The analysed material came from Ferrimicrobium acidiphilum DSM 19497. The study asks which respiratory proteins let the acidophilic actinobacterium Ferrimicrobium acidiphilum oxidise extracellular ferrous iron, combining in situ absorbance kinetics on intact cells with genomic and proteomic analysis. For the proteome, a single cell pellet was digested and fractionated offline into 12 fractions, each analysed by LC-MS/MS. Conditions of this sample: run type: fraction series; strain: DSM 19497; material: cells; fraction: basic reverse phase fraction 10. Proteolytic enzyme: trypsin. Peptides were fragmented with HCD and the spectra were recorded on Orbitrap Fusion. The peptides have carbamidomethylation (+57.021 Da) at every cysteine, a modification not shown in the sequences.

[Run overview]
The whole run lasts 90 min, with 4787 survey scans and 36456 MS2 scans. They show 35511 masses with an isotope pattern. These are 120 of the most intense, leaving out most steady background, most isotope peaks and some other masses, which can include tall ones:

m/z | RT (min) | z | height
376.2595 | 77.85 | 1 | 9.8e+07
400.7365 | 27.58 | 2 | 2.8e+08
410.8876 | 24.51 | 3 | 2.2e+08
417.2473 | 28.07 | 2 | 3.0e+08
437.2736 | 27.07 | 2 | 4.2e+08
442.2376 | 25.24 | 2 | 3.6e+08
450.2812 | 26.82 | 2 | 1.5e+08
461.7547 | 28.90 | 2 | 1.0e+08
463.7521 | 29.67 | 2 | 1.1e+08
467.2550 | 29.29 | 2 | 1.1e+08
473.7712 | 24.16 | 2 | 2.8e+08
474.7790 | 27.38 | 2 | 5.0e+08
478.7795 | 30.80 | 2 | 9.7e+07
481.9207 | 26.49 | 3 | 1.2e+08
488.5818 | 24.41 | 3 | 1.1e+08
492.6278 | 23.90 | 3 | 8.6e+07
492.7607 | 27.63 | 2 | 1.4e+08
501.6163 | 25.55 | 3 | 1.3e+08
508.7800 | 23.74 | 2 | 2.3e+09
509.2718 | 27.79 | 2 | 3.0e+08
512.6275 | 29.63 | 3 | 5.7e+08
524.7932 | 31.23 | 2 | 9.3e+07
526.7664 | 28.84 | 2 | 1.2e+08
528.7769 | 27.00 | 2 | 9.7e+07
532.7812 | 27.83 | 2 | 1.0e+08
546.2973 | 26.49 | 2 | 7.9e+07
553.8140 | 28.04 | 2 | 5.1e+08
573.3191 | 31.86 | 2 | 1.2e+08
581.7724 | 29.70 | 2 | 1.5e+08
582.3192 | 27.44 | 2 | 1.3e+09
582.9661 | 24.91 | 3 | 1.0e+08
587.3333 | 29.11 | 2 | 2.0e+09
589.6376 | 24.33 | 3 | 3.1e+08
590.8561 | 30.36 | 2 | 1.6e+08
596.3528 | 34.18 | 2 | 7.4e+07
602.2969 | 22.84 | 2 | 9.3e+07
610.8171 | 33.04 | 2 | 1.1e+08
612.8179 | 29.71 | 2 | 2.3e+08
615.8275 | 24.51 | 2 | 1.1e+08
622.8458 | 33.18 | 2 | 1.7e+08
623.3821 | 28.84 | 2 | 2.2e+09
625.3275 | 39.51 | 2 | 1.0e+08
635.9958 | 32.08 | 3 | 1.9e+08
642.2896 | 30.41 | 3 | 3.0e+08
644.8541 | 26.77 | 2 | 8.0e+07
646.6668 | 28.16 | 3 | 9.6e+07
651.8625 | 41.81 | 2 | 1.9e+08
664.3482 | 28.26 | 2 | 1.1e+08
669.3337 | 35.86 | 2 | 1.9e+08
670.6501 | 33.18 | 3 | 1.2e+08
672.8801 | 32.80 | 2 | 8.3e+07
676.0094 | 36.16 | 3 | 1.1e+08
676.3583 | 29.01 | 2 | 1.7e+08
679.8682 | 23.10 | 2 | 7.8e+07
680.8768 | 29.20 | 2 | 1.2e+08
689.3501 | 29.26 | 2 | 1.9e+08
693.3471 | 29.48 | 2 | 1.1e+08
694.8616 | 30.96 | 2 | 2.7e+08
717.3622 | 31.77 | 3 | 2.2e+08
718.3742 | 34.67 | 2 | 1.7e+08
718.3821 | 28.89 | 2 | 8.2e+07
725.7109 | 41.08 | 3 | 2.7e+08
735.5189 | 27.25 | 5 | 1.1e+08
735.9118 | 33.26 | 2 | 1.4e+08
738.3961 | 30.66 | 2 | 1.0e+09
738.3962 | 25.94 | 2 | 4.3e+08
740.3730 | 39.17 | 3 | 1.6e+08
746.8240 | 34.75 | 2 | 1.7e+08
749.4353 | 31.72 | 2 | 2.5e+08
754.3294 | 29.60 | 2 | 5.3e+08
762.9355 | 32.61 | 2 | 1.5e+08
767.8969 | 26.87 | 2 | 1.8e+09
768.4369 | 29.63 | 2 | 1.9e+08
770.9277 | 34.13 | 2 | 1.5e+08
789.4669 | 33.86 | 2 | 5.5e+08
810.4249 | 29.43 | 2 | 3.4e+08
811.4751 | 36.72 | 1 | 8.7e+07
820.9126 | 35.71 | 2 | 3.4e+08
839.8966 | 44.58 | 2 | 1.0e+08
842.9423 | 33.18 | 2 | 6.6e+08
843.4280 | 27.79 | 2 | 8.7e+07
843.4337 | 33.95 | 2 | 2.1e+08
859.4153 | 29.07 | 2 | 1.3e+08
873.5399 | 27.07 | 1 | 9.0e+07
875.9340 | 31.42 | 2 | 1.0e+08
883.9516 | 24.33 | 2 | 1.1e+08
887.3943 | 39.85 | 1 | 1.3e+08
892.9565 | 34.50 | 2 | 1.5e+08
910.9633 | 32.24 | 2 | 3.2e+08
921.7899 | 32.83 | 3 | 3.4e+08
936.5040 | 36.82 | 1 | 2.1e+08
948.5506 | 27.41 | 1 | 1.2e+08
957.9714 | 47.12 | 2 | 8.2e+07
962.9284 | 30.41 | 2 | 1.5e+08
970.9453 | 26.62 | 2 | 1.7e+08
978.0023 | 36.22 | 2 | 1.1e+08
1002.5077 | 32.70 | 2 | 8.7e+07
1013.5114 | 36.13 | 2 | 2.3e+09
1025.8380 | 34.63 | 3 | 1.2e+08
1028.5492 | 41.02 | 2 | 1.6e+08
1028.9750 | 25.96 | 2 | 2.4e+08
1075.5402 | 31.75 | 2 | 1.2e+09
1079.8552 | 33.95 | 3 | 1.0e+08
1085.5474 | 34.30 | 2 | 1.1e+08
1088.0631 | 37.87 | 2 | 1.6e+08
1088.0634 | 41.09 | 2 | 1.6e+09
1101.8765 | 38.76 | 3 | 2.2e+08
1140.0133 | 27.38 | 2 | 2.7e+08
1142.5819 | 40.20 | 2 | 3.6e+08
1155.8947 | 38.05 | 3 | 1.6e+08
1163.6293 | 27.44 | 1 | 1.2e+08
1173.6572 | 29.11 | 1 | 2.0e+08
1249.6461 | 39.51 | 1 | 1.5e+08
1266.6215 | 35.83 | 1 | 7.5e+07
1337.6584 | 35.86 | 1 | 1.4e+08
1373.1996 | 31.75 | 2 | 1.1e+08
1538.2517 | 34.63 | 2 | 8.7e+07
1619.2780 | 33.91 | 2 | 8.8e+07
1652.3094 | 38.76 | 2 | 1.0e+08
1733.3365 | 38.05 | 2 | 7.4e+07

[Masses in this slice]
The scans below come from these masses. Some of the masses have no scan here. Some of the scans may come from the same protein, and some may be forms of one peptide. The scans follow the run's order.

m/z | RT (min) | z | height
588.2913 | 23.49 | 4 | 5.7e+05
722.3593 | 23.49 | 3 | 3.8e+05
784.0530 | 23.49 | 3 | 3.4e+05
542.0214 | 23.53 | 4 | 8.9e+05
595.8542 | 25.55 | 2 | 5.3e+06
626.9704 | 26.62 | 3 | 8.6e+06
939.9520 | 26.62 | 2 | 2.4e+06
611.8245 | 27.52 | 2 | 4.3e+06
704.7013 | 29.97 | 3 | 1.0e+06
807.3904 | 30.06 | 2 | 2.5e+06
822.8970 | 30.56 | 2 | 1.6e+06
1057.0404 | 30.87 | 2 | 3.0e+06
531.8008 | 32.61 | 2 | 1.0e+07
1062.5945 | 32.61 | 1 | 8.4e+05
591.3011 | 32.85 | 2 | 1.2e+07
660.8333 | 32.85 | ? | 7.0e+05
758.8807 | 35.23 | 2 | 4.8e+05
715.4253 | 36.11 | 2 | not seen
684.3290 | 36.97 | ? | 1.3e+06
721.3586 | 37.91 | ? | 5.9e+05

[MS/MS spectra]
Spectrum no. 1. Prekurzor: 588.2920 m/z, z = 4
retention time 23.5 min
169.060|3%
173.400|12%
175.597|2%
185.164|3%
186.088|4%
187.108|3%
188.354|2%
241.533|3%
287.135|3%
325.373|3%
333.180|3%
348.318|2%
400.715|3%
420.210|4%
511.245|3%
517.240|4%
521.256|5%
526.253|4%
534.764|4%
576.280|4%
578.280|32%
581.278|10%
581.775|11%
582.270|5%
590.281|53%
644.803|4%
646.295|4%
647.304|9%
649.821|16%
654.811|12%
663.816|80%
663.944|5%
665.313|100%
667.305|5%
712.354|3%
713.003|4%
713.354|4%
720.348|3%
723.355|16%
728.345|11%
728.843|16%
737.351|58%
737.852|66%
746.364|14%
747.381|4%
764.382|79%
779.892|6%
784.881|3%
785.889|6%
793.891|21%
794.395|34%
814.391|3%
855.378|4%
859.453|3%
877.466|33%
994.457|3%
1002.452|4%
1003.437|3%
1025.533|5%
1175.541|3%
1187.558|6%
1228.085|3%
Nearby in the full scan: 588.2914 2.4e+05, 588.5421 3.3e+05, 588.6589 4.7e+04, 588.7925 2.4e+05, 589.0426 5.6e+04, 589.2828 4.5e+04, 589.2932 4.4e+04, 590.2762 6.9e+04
What each peak is: 665.313 = y7 | 663.816 = b13(2+) | 764.382 = y8 | 737.852 = b14(2+) isotope | 737.351 = b14(2+) | 590.281 = b12(2+) | 794.395 = b15(2+) isotope | 877.466 = y9 | 578.280 = y6 | 793.891 = b15(2+) | 728.843 = b14-NH3(2+) | 746.364 = y8-H2O | 654.811 = b13-H2O(2+) | 581.775 = b12-H2O(2+) isotope | 728.345 = b14-H2O(2+) | 581.278 = b12-H2O(2+) | 647.304 = y7-H2O | 521.256 = y5 | 186.088 = b2 | 420.210 = y4 | 713.354 = y14-H2O(2+) | 526.253 = b11(2+) | 517.240 = b11-H2O(2+) | 859.453 = y9-H2O | 333.180 = y3 | 784.881 = b15-H2O(2+) | 814.391 = y16-NH3(2+) | 287.135 = b3 | 169.060 = b2-NH3 | 187.108 = int. VS
Best match: ANTGKPHSNGSQFFIVSGTSGEK
Estimated confidence: confident
Alternative assignments: -

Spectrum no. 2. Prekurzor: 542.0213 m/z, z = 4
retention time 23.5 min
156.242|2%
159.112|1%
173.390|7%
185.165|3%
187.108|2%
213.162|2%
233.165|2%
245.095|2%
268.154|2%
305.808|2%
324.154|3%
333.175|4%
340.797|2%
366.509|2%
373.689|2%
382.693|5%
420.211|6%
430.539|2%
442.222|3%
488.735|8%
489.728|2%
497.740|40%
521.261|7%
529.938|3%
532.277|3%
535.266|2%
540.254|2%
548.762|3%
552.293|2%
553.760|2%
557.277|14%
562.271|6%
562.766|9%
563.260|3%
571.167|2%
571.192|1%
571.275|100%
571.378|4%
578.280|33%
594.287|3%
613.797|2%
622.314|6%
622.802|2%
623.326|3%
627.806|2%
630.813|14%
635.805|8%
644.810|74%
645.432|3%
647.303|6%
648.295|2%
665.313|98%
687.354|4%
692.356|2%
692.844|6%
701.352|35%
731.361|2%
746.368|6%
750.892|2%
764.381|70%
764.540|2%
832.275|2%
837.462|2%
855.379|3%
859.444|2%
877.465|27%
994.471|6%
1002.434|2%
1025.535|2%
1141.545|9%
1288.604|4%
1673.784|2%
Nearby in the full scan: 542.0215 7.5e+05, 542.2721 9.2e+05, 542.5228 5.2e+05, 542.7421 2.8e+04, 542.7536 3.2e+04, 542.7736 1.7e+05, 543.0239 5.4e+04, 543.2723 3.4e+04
Relative to scan 1, this peptide measures about 185.08 Da lighter. Shared peaks include that scan's y3, y4, y5, y6, y7, y8 and y9. Moved by the same mass, divided by the ion's charge: that scan's b12(2+) to 497.740 (b10(2+) here), b13(2+) to 571.275 (b11(2+) here), b14(2+) to 644.810 (b12(2+) here), b15(2+) to 701.352 (b13(2+) here).
What each peak is: 571.275 = b11(2+) | 665.313 = y7 | 644.810 = b12(2+) | 764.381 = y8 | 497.740 = b10(2+) | 701.352 = b13(2+) | 578.280 = y6 | 877.465 = y9 | 562.766 = b11-NH3(2+) | 1141.545 = b11 | 635.805 = b12-H2O(2+) | 488.735 = b10-H2O(2+) | 521.261 = y5 | 994.471 = b10 | 746.368 = y8-H2O | 647.303 = y7-H2O | 562.271 = b11-H2O(2+) | 420.211 = y4 | 692.844 = b13-NH3(2+) | 382.693 = y8(2+) | 333.175 = y3 | 1288.604 = b12 | 324.154 = y7-H2O(2+) | 185.165 = int. IV-CO | 529.938 = b15(3+) | 750.892 = b14(2+) | 187.108 = int. VS | 373.689 = y8-H2O(2+) | 213.162 = int. IV | 159.112 = int. VS-CO
Best match: TGKPHSNGSQFFIVSGTSGEK
Estimated confidence: fairly confident
Alternative assignments: -

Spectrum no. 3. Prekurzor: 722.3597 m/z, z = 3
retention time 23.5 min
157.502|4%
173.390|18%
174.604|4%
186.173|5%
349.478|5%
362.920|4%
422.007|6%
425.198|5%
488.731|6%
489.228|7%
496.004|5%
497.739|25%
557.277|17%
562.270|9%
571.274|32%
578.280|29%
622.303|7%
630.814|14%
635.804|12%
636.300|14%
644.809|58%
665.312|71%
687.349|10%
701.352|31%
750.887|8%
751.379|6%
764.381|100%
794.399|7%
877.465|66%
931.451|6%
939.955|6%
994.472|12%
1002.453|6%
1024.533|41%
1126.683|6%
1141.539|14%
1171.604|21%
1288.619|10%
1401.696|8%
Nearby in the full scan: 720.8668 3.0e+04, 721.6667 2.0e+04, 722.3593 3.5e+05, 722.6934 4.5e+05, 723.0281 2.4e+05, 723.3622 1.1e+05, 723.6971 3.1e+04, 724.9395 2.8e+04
The same neutral mass as scan 2, in a different charge state and at about the same time. The peaks in common include that scan's b12, b12(2+), b13(2+), b14(2+), y6, y7, y8 and y9.
What each peak is: 764.381 = y8 | 665.312 = y7 | 877.465 = y9 | 644.809 = b12(2+) | 1024.533 = y10 | 571.274 = b11(2+) | 701.352 = b13(2+) | 578.280 = y6 | 497.739 = b10(2+) | 1171.604 = y11 | 636.300 = b12-NH3(2+) | 1141.539 = b11 | 994.472 = b10 | 635.804 = b12-H2O(2+) | 1288.619 = b12 | 562.270 = b11-H2O(2+) | 1401.696 = b13 | 750.887 = b14(2+) | 794.399 = b15(2+) | 489.228 = b10-NH3(2+) | 488.731 = b10-H2O(2+) | 931.451 = y18-NH3(2+) | 939.955 = y18(2+) | 425.198 = b9-NH3(2+)
Best match: TGKPHSNGSQFFIVSGTSGEK
Estimated confidence: fairly confident
Alternative assignments: -

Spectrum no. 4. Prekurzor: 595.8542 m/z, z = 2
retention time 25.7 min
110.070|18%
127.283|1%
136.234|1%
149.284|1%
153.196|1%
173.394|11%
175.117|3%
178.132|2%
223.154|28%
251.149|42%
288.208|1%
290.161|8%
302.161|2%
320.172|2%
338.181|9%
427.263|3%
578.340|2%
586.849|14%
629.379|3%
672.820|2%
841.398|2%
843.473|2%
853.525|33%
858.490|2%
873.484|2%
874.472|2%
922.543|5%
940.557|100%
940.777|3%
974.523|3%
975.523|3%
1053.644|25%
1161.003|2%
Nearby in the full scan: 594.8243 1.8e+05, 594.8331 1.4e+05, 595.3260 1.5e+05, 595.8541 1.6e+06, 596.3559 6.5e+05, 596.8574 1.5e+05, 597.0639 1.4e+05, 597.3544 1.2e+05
What each peak is: 940.557 = y8 | 251.149 = b2 | 853.525 = y7 | 223.154 = a2 | 1053.644 = y9 | 110.070 = Imm-H | 586.849 = p-H2O(2+) | 338.181 = b3 | 922.543 = y8-H2O | 175.117 = y1 | 427.263 = y7(2+) | 320.172 = b3-H2O | 288.208 = y2
Best match: HLSPNQIILR
Estimated confidence: confident
Alternative assignments: -

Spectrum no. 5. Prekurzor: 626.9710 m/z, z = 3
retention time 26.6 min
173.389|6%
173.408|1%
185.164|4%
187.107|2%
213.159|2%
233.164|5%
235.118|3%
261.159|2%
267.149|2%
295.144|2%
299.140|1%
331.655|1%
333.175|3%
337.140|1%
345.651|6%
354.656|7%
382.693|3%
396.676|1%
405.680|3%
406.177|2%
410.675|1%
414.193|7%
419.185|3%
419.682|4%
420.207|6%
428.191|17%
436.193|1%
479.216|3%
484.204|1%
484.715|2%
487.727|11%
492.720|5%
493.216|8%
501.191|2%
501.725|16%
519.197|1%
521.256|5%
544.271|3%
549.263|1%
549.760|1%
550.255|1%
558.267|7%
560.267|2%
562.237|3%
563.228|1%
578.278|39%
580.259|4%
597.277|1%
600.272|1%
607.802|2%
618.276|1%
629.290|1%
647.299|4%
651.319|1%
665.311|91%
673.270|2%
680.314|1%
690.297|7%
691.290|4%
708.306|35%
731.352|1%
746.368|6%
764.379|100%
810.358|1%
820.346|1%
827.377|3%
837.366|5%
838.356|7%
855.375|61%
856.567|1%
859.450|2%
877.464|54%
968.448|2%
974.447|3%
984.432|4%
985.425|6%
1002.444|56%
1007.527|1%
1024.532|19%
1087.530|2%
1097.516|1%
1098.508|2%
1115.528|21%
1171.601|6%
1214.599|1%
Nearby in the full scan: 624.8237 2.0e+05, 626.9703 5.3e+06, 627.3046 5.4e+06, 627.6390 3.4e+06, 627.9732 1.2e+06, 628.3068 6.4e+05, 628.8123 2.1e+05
Relative to scan 2, the neutral mass is about 286.16 Da lighter. Shared peaks include that scan's y3, y4, y5, y6, y7, y8, y8(2+) and y9. Moved by the same mass, divided by the ion's charge: scan 2's b10 to 708.306 (b7 here), b10(2+) to 354.656 (b7(2+) here), b11 to 855.375 (b8 here), b11(2+) to 428.191 (b8(2+) here), b12 to 1002.444 (b9 here).
What each peak is: 764.379 = y8 | 665.311 = y7 | 855.375 = b8 | 1002.444 = b9 | 877.464 = y9 | 578.278 = y6 | 708.306 = b7 | 1115.528 = b10 | 1024.532 = y10 | 428.191 = b8(2+) | 501.725 = b9(2+) | 493.216 = b5 | 838.356 = b8-NH3 | 690.297 = b7-H2O | 558.267 = b10(2+) | 354.656 = b7(2+) | 746.368 = y8-H2O | 1171.601 = y11 | 985.425 = b9-NH3 | 420.207 = y4 | 345.651 = b7-H2O(2+) | 521.256 = y5 | 837.366 = b8-H2O | 233.164 = int. FI-CO | 492.720 = b9-H2O(2+) | 647.299 = y7-H2O | 419.682 = b8-NH3(2+) | 984.432 = b9-H2O | 185.164 = int. IV-CO | 562.237 = b6-H2O | 235.118 = b2 | 333.175 = y3 | 419.185 = b8-H2O(2+) | 974.447 = a9 | 827.377 = a8 | 382.693 = y8(2+) | 261.159 = int. FI | 859.450 = y9-H2O | 560.267 = y6-H2O | 607.802 = b11(2+) | 267.149 = int. FF-CO | 295.144 = int. FF | 1098.508 = b10-NH3 | 213.159 = int. IV | 187.107 = int. VS | 1087.530 = a10 | 651.319 = b12(2+) | 436.193 = b4 | 680.314 = a7 | 549.760 = b10-H2O(2+) isotope | 1097.516 = b10-H2O | 1214.599 = b11 | 549.263 = b10-H2O(2+)
Best match: PHSNGSQFFIVSGTSGEK
Estimated confidence: fairly confident
Alternative assignments: HPSNGSQFFIVSGTSGEK [doubtful]

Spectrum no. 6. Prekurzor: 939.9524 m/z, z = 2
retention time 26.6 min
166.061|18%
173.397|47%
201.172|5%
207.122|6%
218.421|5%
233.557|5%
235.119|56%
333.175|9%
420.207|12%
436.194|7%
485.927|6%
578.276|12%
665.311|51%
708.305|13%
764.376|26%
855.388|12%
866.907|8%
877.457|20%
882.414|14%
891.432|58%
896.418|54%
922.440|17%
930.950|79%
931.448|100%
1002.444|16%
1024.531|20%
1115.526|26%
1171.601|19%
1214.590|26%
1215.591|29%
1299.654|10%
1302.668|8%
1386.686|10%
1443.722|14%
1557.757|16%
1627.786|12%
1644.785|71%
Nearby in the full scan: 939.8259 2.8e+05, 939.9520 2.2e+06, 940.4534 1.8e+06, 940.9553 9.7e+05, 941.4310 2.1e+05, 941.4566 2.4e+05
Same neutral mass as scan 5, at another charge and at about the same time. The peaks in common include that scan's y3, y4, y6, y7, y8, y9, y10 and y11.
What each peak is: 931.448 = p-NH3(2+) | 930.950 = p-H2O(2+) | 1644.785 = y16 | 891.432 = y17(2+) | 235.119 = b2 | 665.311 = y7 | 1215.591 = b11 isotope | 764.376 = y8 | 1214.590 = b11 | 1115.526 = b10 | 1024.531 = y10 | 877.457 = y9 | 1171.601 = y11 | 1557.757 = y15 | 1002.444 = b9 | 882.414 = y17-H2O(2+) | 1443.722 = y14 | 708.305 = b7 | 855.388 = b8 | 578.276 = y6 | 420.207 = y4 | 1386.686 = y13 | 1299.654 = y12 | 333.175 = y3 | 866.907 = b17(2+) | 436.194 = b4 | 207.122 = a2
Best match: PHSNGSQFFIVSGTSGEK
Estimated confidence: confident
Alternative assignments: -

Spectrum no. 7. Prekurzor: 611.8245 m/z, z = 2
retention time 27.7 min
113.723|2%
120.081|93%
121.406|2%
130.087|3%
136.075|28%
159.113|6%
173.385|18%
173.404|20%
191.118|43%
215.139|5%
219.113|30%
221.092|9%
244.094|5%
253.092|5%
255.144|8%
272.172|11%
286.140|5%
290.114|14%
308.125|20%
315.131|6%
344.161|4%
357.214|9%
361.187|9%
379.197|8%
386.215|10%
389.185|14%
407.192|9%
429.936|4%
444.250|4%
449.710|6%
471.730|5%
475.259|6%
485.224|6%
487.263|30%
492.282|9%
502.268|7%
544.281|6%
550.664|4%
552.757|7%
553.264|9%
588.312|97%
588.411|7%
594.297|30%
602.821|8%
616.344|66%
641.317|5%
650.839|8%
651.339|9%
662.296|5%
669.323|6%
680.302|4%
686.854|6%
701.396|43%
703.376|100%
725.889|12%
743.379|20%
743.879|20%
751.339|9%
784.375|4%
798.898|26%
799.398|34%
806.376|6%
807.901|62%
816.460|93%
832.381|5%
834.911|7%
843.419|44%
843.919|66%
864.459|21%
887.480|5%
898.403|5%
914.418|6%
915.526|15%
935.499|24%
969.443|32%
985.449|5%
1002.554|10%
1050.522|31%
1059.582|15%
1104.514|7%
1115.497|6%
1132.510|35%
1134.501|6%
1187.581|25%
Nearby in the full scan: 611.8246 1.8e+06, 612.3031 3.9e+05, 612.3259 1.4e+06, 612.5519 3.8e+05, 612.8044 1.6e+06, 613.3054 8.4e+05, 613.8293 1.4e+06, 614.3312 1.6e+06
What each peak is: 703.376 = y7 | 816.460 = y8 | 616.344 = y6 | 136.075 = Imm-Y | 308.125 = b3 | 1059.582 = y11 | 915.526 = y9 | 290.114 = b3-H2O | 389.185 = b4-H2O | 1002.554 = y10 | 357.214 = int. GSVL | 221.092 = b2 | 407.192 = b4 | 602.821 = p-H2O(2+) | 379.197 = a4 | 502.268 = b5-H2O
Best match: YGSVLSPSLGSR
Estimated confidence: confident
Alternative assignments: -

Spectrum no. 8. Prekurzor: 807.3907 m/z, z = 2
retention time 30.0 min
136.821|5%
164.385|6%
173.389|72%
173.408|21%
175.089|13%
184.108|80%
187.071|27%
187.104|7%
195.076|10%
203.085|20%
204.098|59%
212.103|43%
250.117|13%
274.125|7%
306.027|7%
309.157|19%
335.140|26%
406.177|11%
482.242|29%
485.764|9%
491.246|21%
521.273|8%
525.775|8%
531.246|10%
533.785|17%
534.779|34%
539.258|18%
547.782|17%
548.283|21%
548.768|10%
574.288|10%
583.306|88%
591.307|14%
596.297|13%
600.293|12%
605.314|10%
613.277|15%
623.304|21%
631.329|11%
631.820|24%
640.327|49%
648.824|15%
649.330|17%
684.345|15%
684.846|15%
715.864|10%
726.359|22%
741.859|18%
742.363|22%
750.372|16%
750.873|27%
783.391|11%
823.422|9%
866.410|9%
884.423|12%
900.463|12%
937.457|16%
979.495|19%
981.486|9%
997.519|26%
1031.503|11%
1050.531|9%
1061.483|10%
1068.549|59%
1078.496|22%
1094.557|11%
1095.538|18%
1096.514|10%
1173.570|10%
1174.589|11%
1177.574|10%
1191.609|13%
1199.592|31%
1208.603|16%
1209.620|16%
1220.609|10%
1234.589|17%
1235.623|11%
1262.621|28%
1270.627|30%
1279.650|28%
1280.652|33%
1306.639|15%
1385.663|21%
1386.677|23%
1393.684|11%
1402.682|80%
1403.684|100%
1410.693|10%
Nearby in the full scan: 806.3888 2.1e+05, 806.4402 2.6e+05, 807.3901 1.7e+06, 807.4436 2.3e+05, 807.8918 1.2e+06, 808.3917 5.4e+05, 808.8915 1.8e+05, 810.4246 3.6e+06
What each peak is: 1403.684 = y14 isotope | 1402.682 = y14 | 184.108 = a2 | 204.098 = y2 | 640.327 = b13(2+) | 212.103 = b2 | 1280.652 = b13 isotope | 1262.621 = b13-NH3 | 1279.650 = b13 | 187.071 = y2-NH3 | 750.873 = y15(2+) isotope | 335.140 = y3 | 631.820 = b13-NH3(2+) | 1386.677 = y14-NH3 isotope | 1078.496 = b11-NH3 | 742.363 = y15-NH3(2+) isotope | 1385.663 = y14-NH3 | 309.157 = b3 | 741.859 = y15-NH3(2+) | 1095.538 = b11 | 539.258 = b11-H2O(2+) | 1234.589 = y12 | 750.372 = y15(2+) | 937.457 = b9 | 1208.603 = b12 | 613.277 = int. PAGSYH | 596.297 = b12-NH3(2+) | 631.329 = b13-H2O(2+) | 406.177 = y4 | 1177.574 = y11 | 1410.693 = b14 | 195.076 = b2-NH3 | 274.125 = int. AMA
Best match: NPPAGSYHLGTIAMAN
Estimated confidence: confident
Alternative assignments: -

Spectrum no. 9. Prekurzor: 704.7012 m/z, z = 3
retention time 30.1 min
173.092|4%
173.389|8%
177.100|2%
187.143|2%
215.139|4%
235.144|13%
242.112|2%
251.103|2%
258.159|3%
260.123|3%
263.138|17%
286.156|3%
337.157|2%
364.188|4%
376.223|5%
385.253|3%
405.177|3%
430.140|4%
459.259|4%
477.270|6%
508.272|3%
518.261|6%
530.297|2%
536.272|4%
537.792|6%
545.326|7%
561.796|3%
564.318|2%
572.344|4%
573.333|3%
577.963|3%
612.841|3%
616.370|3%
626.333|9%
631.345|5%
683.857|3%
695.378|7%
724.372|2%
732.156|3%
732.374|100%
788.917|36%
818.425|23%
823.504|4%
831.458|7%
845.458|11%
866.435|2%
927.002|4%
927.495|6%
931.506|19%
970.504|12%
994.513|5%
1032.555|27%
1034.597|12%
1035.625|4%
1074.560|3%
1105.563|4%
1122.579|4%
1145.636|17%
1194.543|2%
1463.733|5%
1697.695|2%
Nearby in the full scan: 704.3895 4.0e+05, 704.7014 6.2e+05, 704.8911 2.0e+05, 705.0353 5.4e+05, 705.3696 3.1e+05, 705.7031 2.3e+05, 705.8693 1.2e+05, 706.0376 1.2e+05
What each peak is: 732.374 = y13(2+) | 788.917 = y14(2+) | 1034.597 = y9 | 970.504 = y17(2+) | 845.458 = y15(2+) | 626.333 = y11(2+) | 518.261 = b5-H2O | 477.270 = int. SYLL | 631.345 = b6-H2O | 1463.733 = y13 | 927.002 = y16(2+) | 536.272 = b5 | 823.504 = y7 | 173.092 = b2 | 430.140 = int. PDGC | 364.188 = int. SYL | 260.123 = b3 | 508.272 = a5 | 405.177 = b4-H2O | 385.253 = y3 | 683.857 = y12(2+) | 251.103 = int. SY | 242.112 = b3-H2O
Best match: TASYLLPDGCPNPNKVIPR
Estimated confidence: confident
Alternative assignments: -

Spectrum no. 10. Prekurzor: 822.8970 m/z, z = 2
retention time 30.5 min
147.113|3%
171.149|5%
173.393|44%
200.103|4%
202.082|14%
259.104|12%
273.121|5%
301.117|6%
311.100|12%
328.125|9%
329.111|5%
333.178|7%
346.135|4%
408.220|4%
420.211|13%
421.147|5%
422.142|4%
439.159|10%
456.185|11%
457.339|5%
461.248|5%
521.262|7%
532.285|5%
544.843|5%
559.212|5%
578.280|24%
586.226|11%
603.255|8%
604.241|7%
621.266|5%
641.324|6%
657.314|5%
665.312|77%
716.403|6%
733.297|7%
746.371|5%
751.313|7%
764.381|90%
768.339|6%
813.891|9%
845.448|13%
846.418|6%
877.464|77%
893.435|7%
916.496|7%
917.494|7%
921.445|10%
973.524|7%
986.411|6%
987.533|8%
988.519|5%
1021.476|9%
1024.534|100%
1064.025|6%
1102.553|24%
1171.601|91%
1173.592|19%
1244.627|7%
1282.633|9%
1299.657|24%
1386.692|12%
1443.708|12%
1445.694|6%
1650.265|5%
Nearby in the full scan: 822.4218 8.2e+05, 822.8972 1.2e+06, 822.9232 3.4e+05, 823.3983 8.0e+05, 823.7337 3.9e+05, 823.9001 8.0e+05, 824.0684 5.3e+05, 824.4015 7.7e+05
Relative to scan 6, the neutral mass is about 234.11 Da lighter. Recurring here: that scan's y7, y8, y9, y10, y11, y12, y13 and y14. Shifted by that mass: that scan's b4 to 202.082 (b2 here), b8 to 621.266 (b6 here), b9 to 768.339 (b7 here).
What each peak is: 1024.534 = y10 | 1171.601 = y11 | 764.381 = y8 | 665.312 = y7 | 877.464 = y9 | 1299.657 = y12 | 578.280 = y6 | 202.082 = b2 | 420.211 = y4 | 1443.708 = y14 | 259.104 = b3 | 1386.692 = y13 | 456.185 = b5-H2O | 813.891 = p-H2O(2+) | 328.125 = b4-H2O | 1282.633 = y12-NH3 | 603.255 = b6-H2O | 521.262 = y5 | 333.178 = y3 | 604.241 = b6-NH3 | 751.313 = b7-NH3 | 768.339 = b7 | 641.324 = y12-H2O(2+) | 621.266 = b6 | 329.111 = b4-NH3 | 746.371 = y8-H2O | 273.121 = int. GSQ | 346.135 = b4 | 147.113 = y1
Best match: SNGSQFFIVSGTSGEK
Estimated confidence: confident
Alternative assignments: -

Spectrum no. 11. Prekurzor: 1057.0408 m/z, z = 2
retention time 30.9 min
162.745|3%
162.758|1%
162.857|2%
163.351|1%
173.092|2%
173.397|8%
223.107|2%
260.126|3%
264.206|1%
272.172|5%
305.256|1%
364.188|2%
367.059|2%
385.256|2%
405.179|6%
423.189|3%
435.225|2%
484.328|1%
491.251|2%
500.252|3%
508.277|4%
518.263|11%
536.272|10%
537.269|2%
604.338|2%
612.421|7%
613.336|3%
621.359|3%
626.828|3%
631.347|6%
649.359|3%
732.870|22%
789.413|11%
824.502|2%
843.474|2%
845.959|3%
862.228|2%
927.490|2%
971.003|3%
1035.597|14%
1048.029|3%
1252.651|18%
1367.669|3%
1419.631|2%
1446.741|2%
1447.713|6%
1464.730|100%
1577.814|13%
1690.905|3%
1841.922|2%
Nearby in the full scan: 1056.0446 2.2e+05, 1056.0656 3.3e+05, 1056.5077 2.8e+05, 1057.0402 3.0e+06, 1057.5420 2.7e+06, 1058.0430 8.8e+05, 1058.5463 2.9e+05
Relative to scan 9, the neutral mass is about 0.99 Da heavier. The peaks in common include scan 9's b2, b3, b5 and y3. Moved by the same mass, divided by the ion's charge: that scan's y7 to 824.502, y9 to 1035.597, y11(2+) to 626.828, y13 to 1464.730, y13(2+) to 732.870.
What each peak is: 1464.730 = y13 | 732.870 = y13(2+) | 1252.651 = y11 | 1035.597 = y9 | 1577.814 = y14 | 518.263 = b5-H2O | 789.413 = y14(2+) | 536.272 = b5 | 612.421 = y5 | 405.179 = b4-H2O | 1447.713 = y13-NH3 | 631.347 = b6-H2O | 272.172 = y2 | 508.277 = a5 | 1690.905 = y15 | 649.359 = b6 | 626.828 = y11(2+) | 423.189 = b4 | 971.003 = y17(2+) | 1367.669 = y12 | 260.126 = b3 | 1048.029 = p-H2O(2+) | 621.359 = a6 | 845.959 = y15(2+) | 824.502 = y7 | 1841.922 = b17 | 364.188 = int. SYL | 385.256 = y3 | 435.225 = int. ASYL | 927.490 = y16(2+) | 173.092 = b2 | 484.328 = y4
Best match: TASYLLPDGCPNPN(deam)KVIPR
Estimated confidence: confident
Alternative assignments: -

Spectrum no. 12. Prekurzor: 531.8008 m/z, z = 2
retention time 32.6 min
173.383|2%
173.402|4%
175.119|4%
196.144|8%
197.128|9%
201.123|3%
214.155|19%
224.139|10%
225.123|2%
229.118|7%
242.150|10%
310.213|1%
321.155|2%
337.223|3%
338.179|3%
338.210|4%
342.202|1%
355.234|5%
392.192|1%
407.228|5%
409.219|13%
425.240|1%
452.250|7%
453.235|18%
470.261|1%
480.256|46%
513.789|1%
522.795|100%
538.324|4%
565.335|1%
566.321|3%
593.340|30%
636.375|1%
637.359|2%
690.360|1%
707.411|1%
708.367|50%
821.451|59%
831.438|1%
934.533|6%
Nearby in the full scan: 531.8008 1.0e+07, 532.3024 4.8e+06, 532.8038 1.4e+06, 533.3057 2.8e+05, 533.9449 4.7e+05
What each peak is: 522.795 = p-H2O(2+) | 821.451 = y7 | 708.367 = y6 | 480.256 = y4 | 593.340 = y5 | 214.155 = a2 | 453.235 = b4-NH3 | 409.219 = y3 | 224.139 = b2-H2O | 242.150 = b2 | 229.118 = int. LD | 452.250 = b4-H2O | 934.533 = y8 | 355.234 = b3 | 338.210 = b3-NH3 | 175.119 = y1 | 201.123 = int. LD-CO | 337.223 = b3-H2O | 566.321 = b5-NH3 | 338.179 = y2 | 225.123 = b2-NH3 | 637.359 = b6-NH3 | 321.155 = y2-NH3 | 470.261 = b4 | 707.411 = b7-H2O | 565.335 = b5-H2O | 392.192 = y3-NH3 | 342.202 = int. LLD | 636.375 = b6-H2O | 690.360 = y6-H2O
Best match: QLLDIAAYR
Estimated confidence: confident
Alternative assignments: -

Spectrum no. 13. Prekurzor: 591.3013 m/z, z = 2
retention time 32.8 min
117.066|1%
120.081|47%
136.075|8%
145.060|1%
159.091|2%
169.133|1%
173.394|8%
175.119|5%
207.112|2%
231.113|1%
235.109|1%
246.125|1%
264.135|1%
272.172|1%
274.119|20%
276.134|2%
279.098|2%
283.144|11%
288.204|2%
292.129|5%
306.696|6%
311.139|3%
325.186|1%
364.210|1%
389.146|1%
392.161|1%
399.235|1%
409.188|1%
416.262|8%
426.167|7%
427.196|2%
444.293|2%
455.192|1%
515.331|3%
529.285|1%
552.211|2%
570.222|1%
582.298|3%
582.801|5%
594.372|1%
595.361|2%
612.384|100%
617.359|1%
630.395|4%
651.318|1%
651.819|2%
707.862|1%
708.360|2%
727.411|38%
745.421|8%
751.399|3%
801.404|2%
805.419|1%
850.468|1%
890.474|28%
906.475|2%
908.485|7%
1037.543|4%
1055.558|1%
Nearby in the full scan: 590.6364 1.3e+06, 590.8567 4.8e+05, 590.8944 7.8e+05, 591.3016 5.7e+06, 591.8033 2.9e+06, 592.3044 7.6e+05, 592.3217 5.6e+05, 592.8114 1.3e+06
What each peak is: 612.384 = y6 | 120.081 = Imm-F | 727.411 = y7 | 890.474 = y8 | 274.119 = b3-H2O | 283.144 = int. FY-CO | 416.262 = y4 | 136.075 = Imm-Y | 426.167 = int. FYD | 306.696 = y6(2+) | 292.129 = b3 | 175.119 = y1 | 1037.543 = y9 | 515.331 = y5 | 311.139 = int. FY | 582.298 = p-H2O(2+) | 595.361 = y6-NH3 | 288.204 = y2 | 552.211 = b5-H2O | 427.196 = a4 | 207.112 = int. SF-CO | 279.098 = int. YD | 235.109 = int. SF | 570.222 = b5 | 145.060 = b2 | 264.135 = a3 | 364.210 = y7(2+) | 399.235 = y4-NH3 | 117.066 = a2 | 325.186 = int. PVGA | 455.192 = b4
Best match: GSFYDPVGALR
Estimated confidence: confident
Alternative assignments: -

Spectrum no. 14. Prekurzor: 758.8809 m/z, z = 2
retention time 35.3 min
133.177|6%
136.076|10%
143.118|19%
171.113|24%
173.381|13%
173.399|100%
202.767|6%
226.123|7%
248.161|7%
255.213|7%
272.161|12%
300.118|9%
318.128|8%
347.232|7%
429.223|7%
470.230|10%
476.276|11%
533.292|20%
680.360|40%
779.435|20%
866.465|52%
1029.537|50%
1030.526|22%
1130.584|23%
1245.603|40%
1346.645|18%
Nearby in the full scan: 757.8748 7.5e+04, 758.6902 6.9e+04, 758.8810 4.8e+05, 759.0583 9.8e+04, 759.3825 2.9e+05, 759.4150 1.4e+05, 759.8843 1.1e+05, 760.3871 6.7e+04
What each peak is: 866.465 = y8 | 1029.537 = y9 | 680.360 = y6 | 1245.603 = y11 | 171.113 = b2 | 1130.584 = y10 | 533.292 = y5 | 779.435 = y7 | 143.118 = a2 | 1346.645 = y12 | 272.161 = b3 | 476.276 = y4 | 470.230 = b5-H2O | 136.076 = Imm-Y | 248.161 = y2 | 347.232 = y3
Best match: GLTN(deam)TYSVFGQ(deam)VTK
Estimated confidence: confident
Alternative assignments: -

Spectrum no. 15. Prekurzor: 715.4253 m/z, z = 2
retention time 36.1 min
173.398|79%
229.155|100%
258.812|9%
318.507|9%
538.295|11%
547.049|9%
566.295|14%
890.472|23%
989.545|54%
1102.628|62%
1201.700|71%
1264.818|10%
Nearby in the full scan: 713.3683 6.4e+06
What each peak is: 229.155 = y2 | 1201.700 = b12 | 1102.628 = b11 | 989.545 = b10 | 890.472 = b9 | 566.295 = b5
Best match: TVVEHPGAVVIVPL
Estimated confidence: fairly confident
Alternative assignments: -

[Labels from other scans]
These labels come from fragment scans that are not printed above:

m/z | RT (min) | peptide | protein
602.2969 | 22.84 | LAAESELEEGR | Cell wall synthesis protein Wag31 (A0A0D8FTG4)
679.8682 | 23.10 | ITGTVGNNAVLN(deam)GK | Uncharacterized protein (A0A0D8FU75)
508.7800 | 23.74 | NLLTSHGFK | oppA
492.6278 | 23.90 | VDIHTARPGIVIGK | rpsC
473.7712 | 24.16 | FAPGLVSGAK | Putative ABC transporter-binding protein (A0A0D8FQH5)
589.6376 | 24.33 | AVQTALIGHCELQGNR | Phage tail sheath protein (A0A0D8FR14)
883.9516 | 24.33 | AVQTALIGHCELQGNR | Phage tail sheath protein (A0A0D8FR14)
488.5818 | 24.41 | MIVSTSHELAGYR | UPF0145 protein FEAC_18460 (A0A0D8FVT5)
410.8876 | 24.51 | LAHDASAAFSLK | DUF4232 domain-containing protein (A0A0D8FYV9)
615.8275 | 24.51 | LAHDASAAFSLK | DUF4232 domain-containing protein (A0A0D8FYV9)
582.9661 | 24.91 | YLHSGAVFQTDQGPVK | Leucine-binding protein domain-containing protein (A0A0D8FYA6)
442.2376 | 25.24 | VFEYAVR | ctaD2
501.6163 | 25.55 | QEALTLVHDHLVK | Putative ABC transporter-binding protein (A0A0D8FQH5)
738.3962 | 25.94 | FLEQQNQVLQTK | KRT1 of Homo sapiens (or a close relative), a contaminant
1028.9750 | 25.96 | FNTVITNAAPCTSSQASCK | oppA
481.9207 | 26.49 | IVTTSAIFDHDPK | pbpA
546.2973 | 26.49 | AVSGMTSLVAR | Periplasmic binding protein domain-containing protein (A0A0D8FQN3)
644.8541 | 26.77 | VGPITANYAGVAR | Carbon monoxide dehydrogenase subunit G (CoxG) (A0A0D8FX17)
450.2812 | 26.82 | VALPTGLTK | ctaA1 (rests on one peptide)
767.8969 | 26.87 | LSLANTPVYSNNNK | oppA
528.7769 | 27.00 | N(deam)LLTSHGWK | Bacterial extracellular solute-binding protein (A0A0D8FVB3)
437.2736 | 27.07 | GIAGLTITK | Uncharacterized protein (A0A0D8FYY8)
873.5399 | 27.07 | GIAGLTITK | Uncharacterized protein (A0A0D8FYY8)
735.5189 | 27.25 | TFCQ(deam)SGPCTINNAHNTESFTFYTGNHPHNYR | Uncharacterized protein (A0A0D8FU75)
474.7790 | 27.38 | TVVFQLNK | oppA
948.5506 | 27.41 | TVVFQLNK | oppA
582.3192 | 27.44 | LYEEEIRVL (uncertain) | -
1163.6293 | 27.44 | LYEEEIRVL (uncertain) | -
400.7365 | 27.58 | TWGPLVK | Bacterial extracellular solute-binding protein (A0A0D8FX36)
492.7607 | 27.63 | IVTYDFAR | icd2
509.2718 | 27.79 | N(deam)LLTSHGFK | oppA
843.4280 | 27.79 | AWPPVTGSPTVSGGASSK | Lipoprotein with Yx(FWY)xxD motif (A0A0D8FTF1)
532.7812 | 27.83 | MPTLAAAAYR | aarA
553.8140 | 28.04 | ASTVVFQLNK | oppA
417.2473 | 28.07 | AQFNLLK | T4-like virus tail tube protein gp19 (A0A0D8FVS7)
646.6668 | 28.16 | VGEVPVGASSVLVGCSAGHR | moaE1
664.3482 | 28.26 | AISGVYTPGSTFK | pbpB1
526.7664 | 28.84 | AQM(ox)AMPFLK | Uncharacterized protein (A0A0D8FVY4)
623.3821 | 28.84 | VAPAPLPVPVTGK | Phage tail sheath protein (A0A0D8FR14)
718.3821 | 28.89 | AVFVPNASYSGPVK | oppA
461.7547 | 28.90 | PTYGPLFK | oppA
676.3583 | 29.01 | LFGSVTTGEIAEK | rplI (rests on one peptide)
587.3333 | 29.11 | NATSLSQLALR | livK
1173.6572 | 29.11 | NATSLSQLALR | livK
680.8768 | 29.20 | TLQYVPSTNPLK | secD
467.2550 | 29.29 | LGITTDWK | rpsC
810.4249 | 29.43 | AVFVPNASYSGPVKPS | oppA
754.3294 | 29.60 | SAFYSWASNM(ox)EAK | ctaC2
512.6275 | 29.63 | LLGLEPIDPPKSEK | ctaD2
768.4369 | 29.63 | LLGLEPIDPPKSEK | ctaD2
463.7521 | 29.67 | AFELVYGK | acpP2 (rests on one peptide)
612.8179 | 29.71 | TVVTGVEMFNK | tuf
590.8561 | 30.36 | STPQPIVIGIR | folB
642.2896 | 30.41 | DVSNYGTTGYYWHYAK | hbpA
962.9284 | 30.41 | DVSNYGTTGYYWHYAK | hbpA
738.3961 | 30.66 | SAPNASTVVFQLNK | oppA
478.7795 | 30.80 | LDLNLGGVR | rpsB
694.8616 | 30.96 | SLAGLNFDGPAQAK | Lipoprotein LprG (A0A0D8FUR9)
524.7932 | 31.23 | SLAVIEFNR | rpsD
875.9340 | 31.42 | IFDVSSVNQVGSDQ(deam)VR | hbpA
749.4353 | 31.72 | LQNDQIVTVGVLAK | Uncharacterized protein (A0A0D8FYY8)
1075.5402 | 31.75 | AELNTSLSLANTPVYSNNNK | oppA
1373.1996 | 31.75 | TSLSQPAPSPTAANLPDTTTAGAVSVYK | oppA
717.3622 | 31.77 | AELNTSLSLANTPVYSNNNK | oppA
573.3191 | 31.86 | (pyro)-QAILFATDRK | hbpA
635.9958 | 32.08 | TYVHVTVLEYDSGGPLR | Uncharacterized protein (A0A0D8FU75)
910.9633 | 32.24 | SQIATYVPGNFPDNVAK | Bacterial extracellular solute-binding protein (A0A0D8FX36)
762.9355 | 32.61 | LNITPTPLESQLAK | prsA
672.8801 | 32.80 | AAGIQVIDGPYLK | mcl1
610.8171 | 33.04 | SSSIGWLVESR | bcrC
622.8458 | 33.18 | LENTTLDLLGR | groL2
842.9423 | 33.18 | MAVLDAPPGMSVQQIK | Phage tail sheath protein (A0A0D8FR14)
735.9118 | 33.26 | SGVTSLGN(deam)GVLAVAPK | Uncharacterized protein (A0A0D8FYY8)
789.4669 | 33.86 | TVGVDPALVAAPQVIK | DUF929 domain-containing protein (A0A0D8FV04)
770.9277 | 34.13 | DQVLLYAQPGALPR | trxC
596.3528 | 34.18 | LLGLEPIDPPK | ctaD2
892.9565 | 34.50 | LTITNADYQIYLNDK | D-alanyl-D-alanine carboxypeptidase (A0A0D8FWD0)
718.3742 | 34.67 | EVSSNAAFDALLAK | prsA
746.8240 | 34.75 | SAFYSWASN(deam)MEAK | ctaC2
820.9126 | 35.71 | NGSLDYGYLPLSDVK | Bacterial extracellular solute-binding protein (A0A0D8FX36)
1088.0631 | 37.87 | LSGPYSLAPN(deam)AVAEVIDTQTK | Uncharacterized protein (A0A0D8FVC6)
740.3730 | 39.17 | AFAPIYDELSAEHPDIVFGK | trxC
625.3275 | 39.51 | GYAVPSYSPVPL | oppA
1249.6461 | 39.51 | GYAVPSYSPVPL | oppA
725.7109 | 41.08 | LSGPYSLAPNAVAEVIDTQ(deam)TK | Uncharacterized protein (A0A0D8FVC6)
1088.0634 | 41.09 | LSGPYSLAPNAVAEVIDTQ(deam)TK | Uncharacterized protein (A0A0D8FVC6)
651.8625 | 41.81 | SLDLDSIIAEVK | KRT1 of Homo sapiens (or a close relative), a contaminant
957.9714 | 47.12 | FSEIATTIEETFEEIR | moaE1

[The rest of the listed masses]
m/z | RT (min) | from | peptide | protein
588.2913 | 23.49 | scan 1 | ANTGKPHSNGSQFFIVSGTSGEK | cypB
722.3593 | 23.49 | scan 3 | TGKPHSNGSQFFIVSGTSGEK | cypB
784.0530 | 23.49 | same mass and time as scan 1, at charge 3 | ANTGKPHSNGSQFFIVSGTSGEK | cypB
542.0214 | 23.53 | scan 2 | TGKPHSNGSQFFIVSGTSGEK | cypB
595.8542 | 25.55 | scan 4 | HLSPNQIILR | zwf2
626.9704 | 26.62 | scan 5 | PHSNGSQFFIVSGTSGEK | cypB
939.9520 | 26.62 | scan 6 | PHSNGSQFFIVSGTSGEK | cypB
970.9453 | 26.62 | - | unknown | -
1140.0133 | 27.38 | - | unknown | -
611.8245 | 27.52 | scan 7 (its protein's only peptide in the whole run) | YGSVLSPSLGSR | XdhC Rossmann domain-containing protein (A0A0D8FY90) (rests on one peptide)
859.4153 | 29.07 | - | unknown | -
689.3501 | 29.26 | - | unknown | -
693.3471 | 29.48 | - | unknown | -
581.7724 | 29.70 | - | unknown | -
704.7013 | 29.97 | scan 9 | TASYLLPDGCPNPNKVIPR | cypB
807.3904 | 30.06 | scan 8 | NPPAGSYHLGTIAMAN | cypB
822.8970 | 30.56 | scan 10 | SNGSQFFIVSGTSGEK | cypB
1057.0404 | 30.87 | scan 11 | TASYLLPDGCPNPN(deam)KVIPR | cypB
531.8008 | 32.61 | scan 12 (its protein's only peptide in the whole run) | QLLDIAAYR | gcvH1 (rests on one peptide)
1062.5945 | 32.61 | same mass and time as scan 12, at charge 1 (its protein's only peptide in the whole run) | QLLDIAAYR | gcvH1 (rests on one peptide)
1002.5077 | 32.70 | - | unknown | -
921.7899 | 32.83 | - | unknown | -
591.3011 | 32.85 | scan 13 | GSFYDPVGALR | zwf2
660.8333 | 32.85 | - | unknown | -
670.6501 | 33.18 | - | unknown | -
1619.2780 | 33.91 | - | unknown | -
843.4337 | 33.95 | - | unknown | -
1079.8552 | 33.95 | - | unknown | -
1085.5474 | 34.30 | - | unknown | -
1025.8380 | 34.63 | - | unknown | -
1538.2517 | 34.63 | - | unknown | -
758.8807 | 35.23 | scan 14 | GLTN(deam)TYSVFGQ(deam)VTK | cypB
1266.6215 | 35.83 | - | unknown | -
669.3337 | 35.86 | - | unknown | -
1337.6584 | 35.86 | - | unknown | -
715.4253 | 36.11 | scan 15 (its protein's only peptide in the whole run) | TVVEHPGAVVIVPL | nudF (rests on one peptide)
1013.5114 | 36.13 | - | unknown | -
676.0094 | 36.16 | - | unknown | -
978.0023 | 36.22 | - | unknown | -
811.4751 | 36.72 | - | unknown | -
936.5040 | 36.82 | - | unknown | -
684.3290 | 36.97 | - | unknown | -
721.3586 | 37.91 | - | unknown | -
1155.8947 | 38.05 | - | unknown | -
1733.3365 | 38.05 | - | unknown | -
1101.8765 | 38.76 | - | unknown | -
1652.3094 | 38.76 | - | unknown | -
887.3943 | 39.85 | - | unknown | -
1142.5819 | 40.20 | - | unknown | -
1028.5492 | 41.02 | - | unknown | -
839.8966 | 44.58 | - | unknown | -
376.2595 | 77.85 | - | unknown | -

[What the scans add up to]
- Scans 1, 2, 3, 5, 6, 8, 9, 10, 11 and 14: 7 peptides of Peptidyl-prolyl cis-trans isomerase (cypB, A0A0D8FTG1). These scans cover residues 71-89 and 178-228 of its 264 residues.
- Scans 4 and 13: 2 peptides of Glucose-6-phosphate 1-dehydrogenase (zwf2, A0A0D8FTF9). These scans cover residues 225-235 and 354-363 of its 471 residues.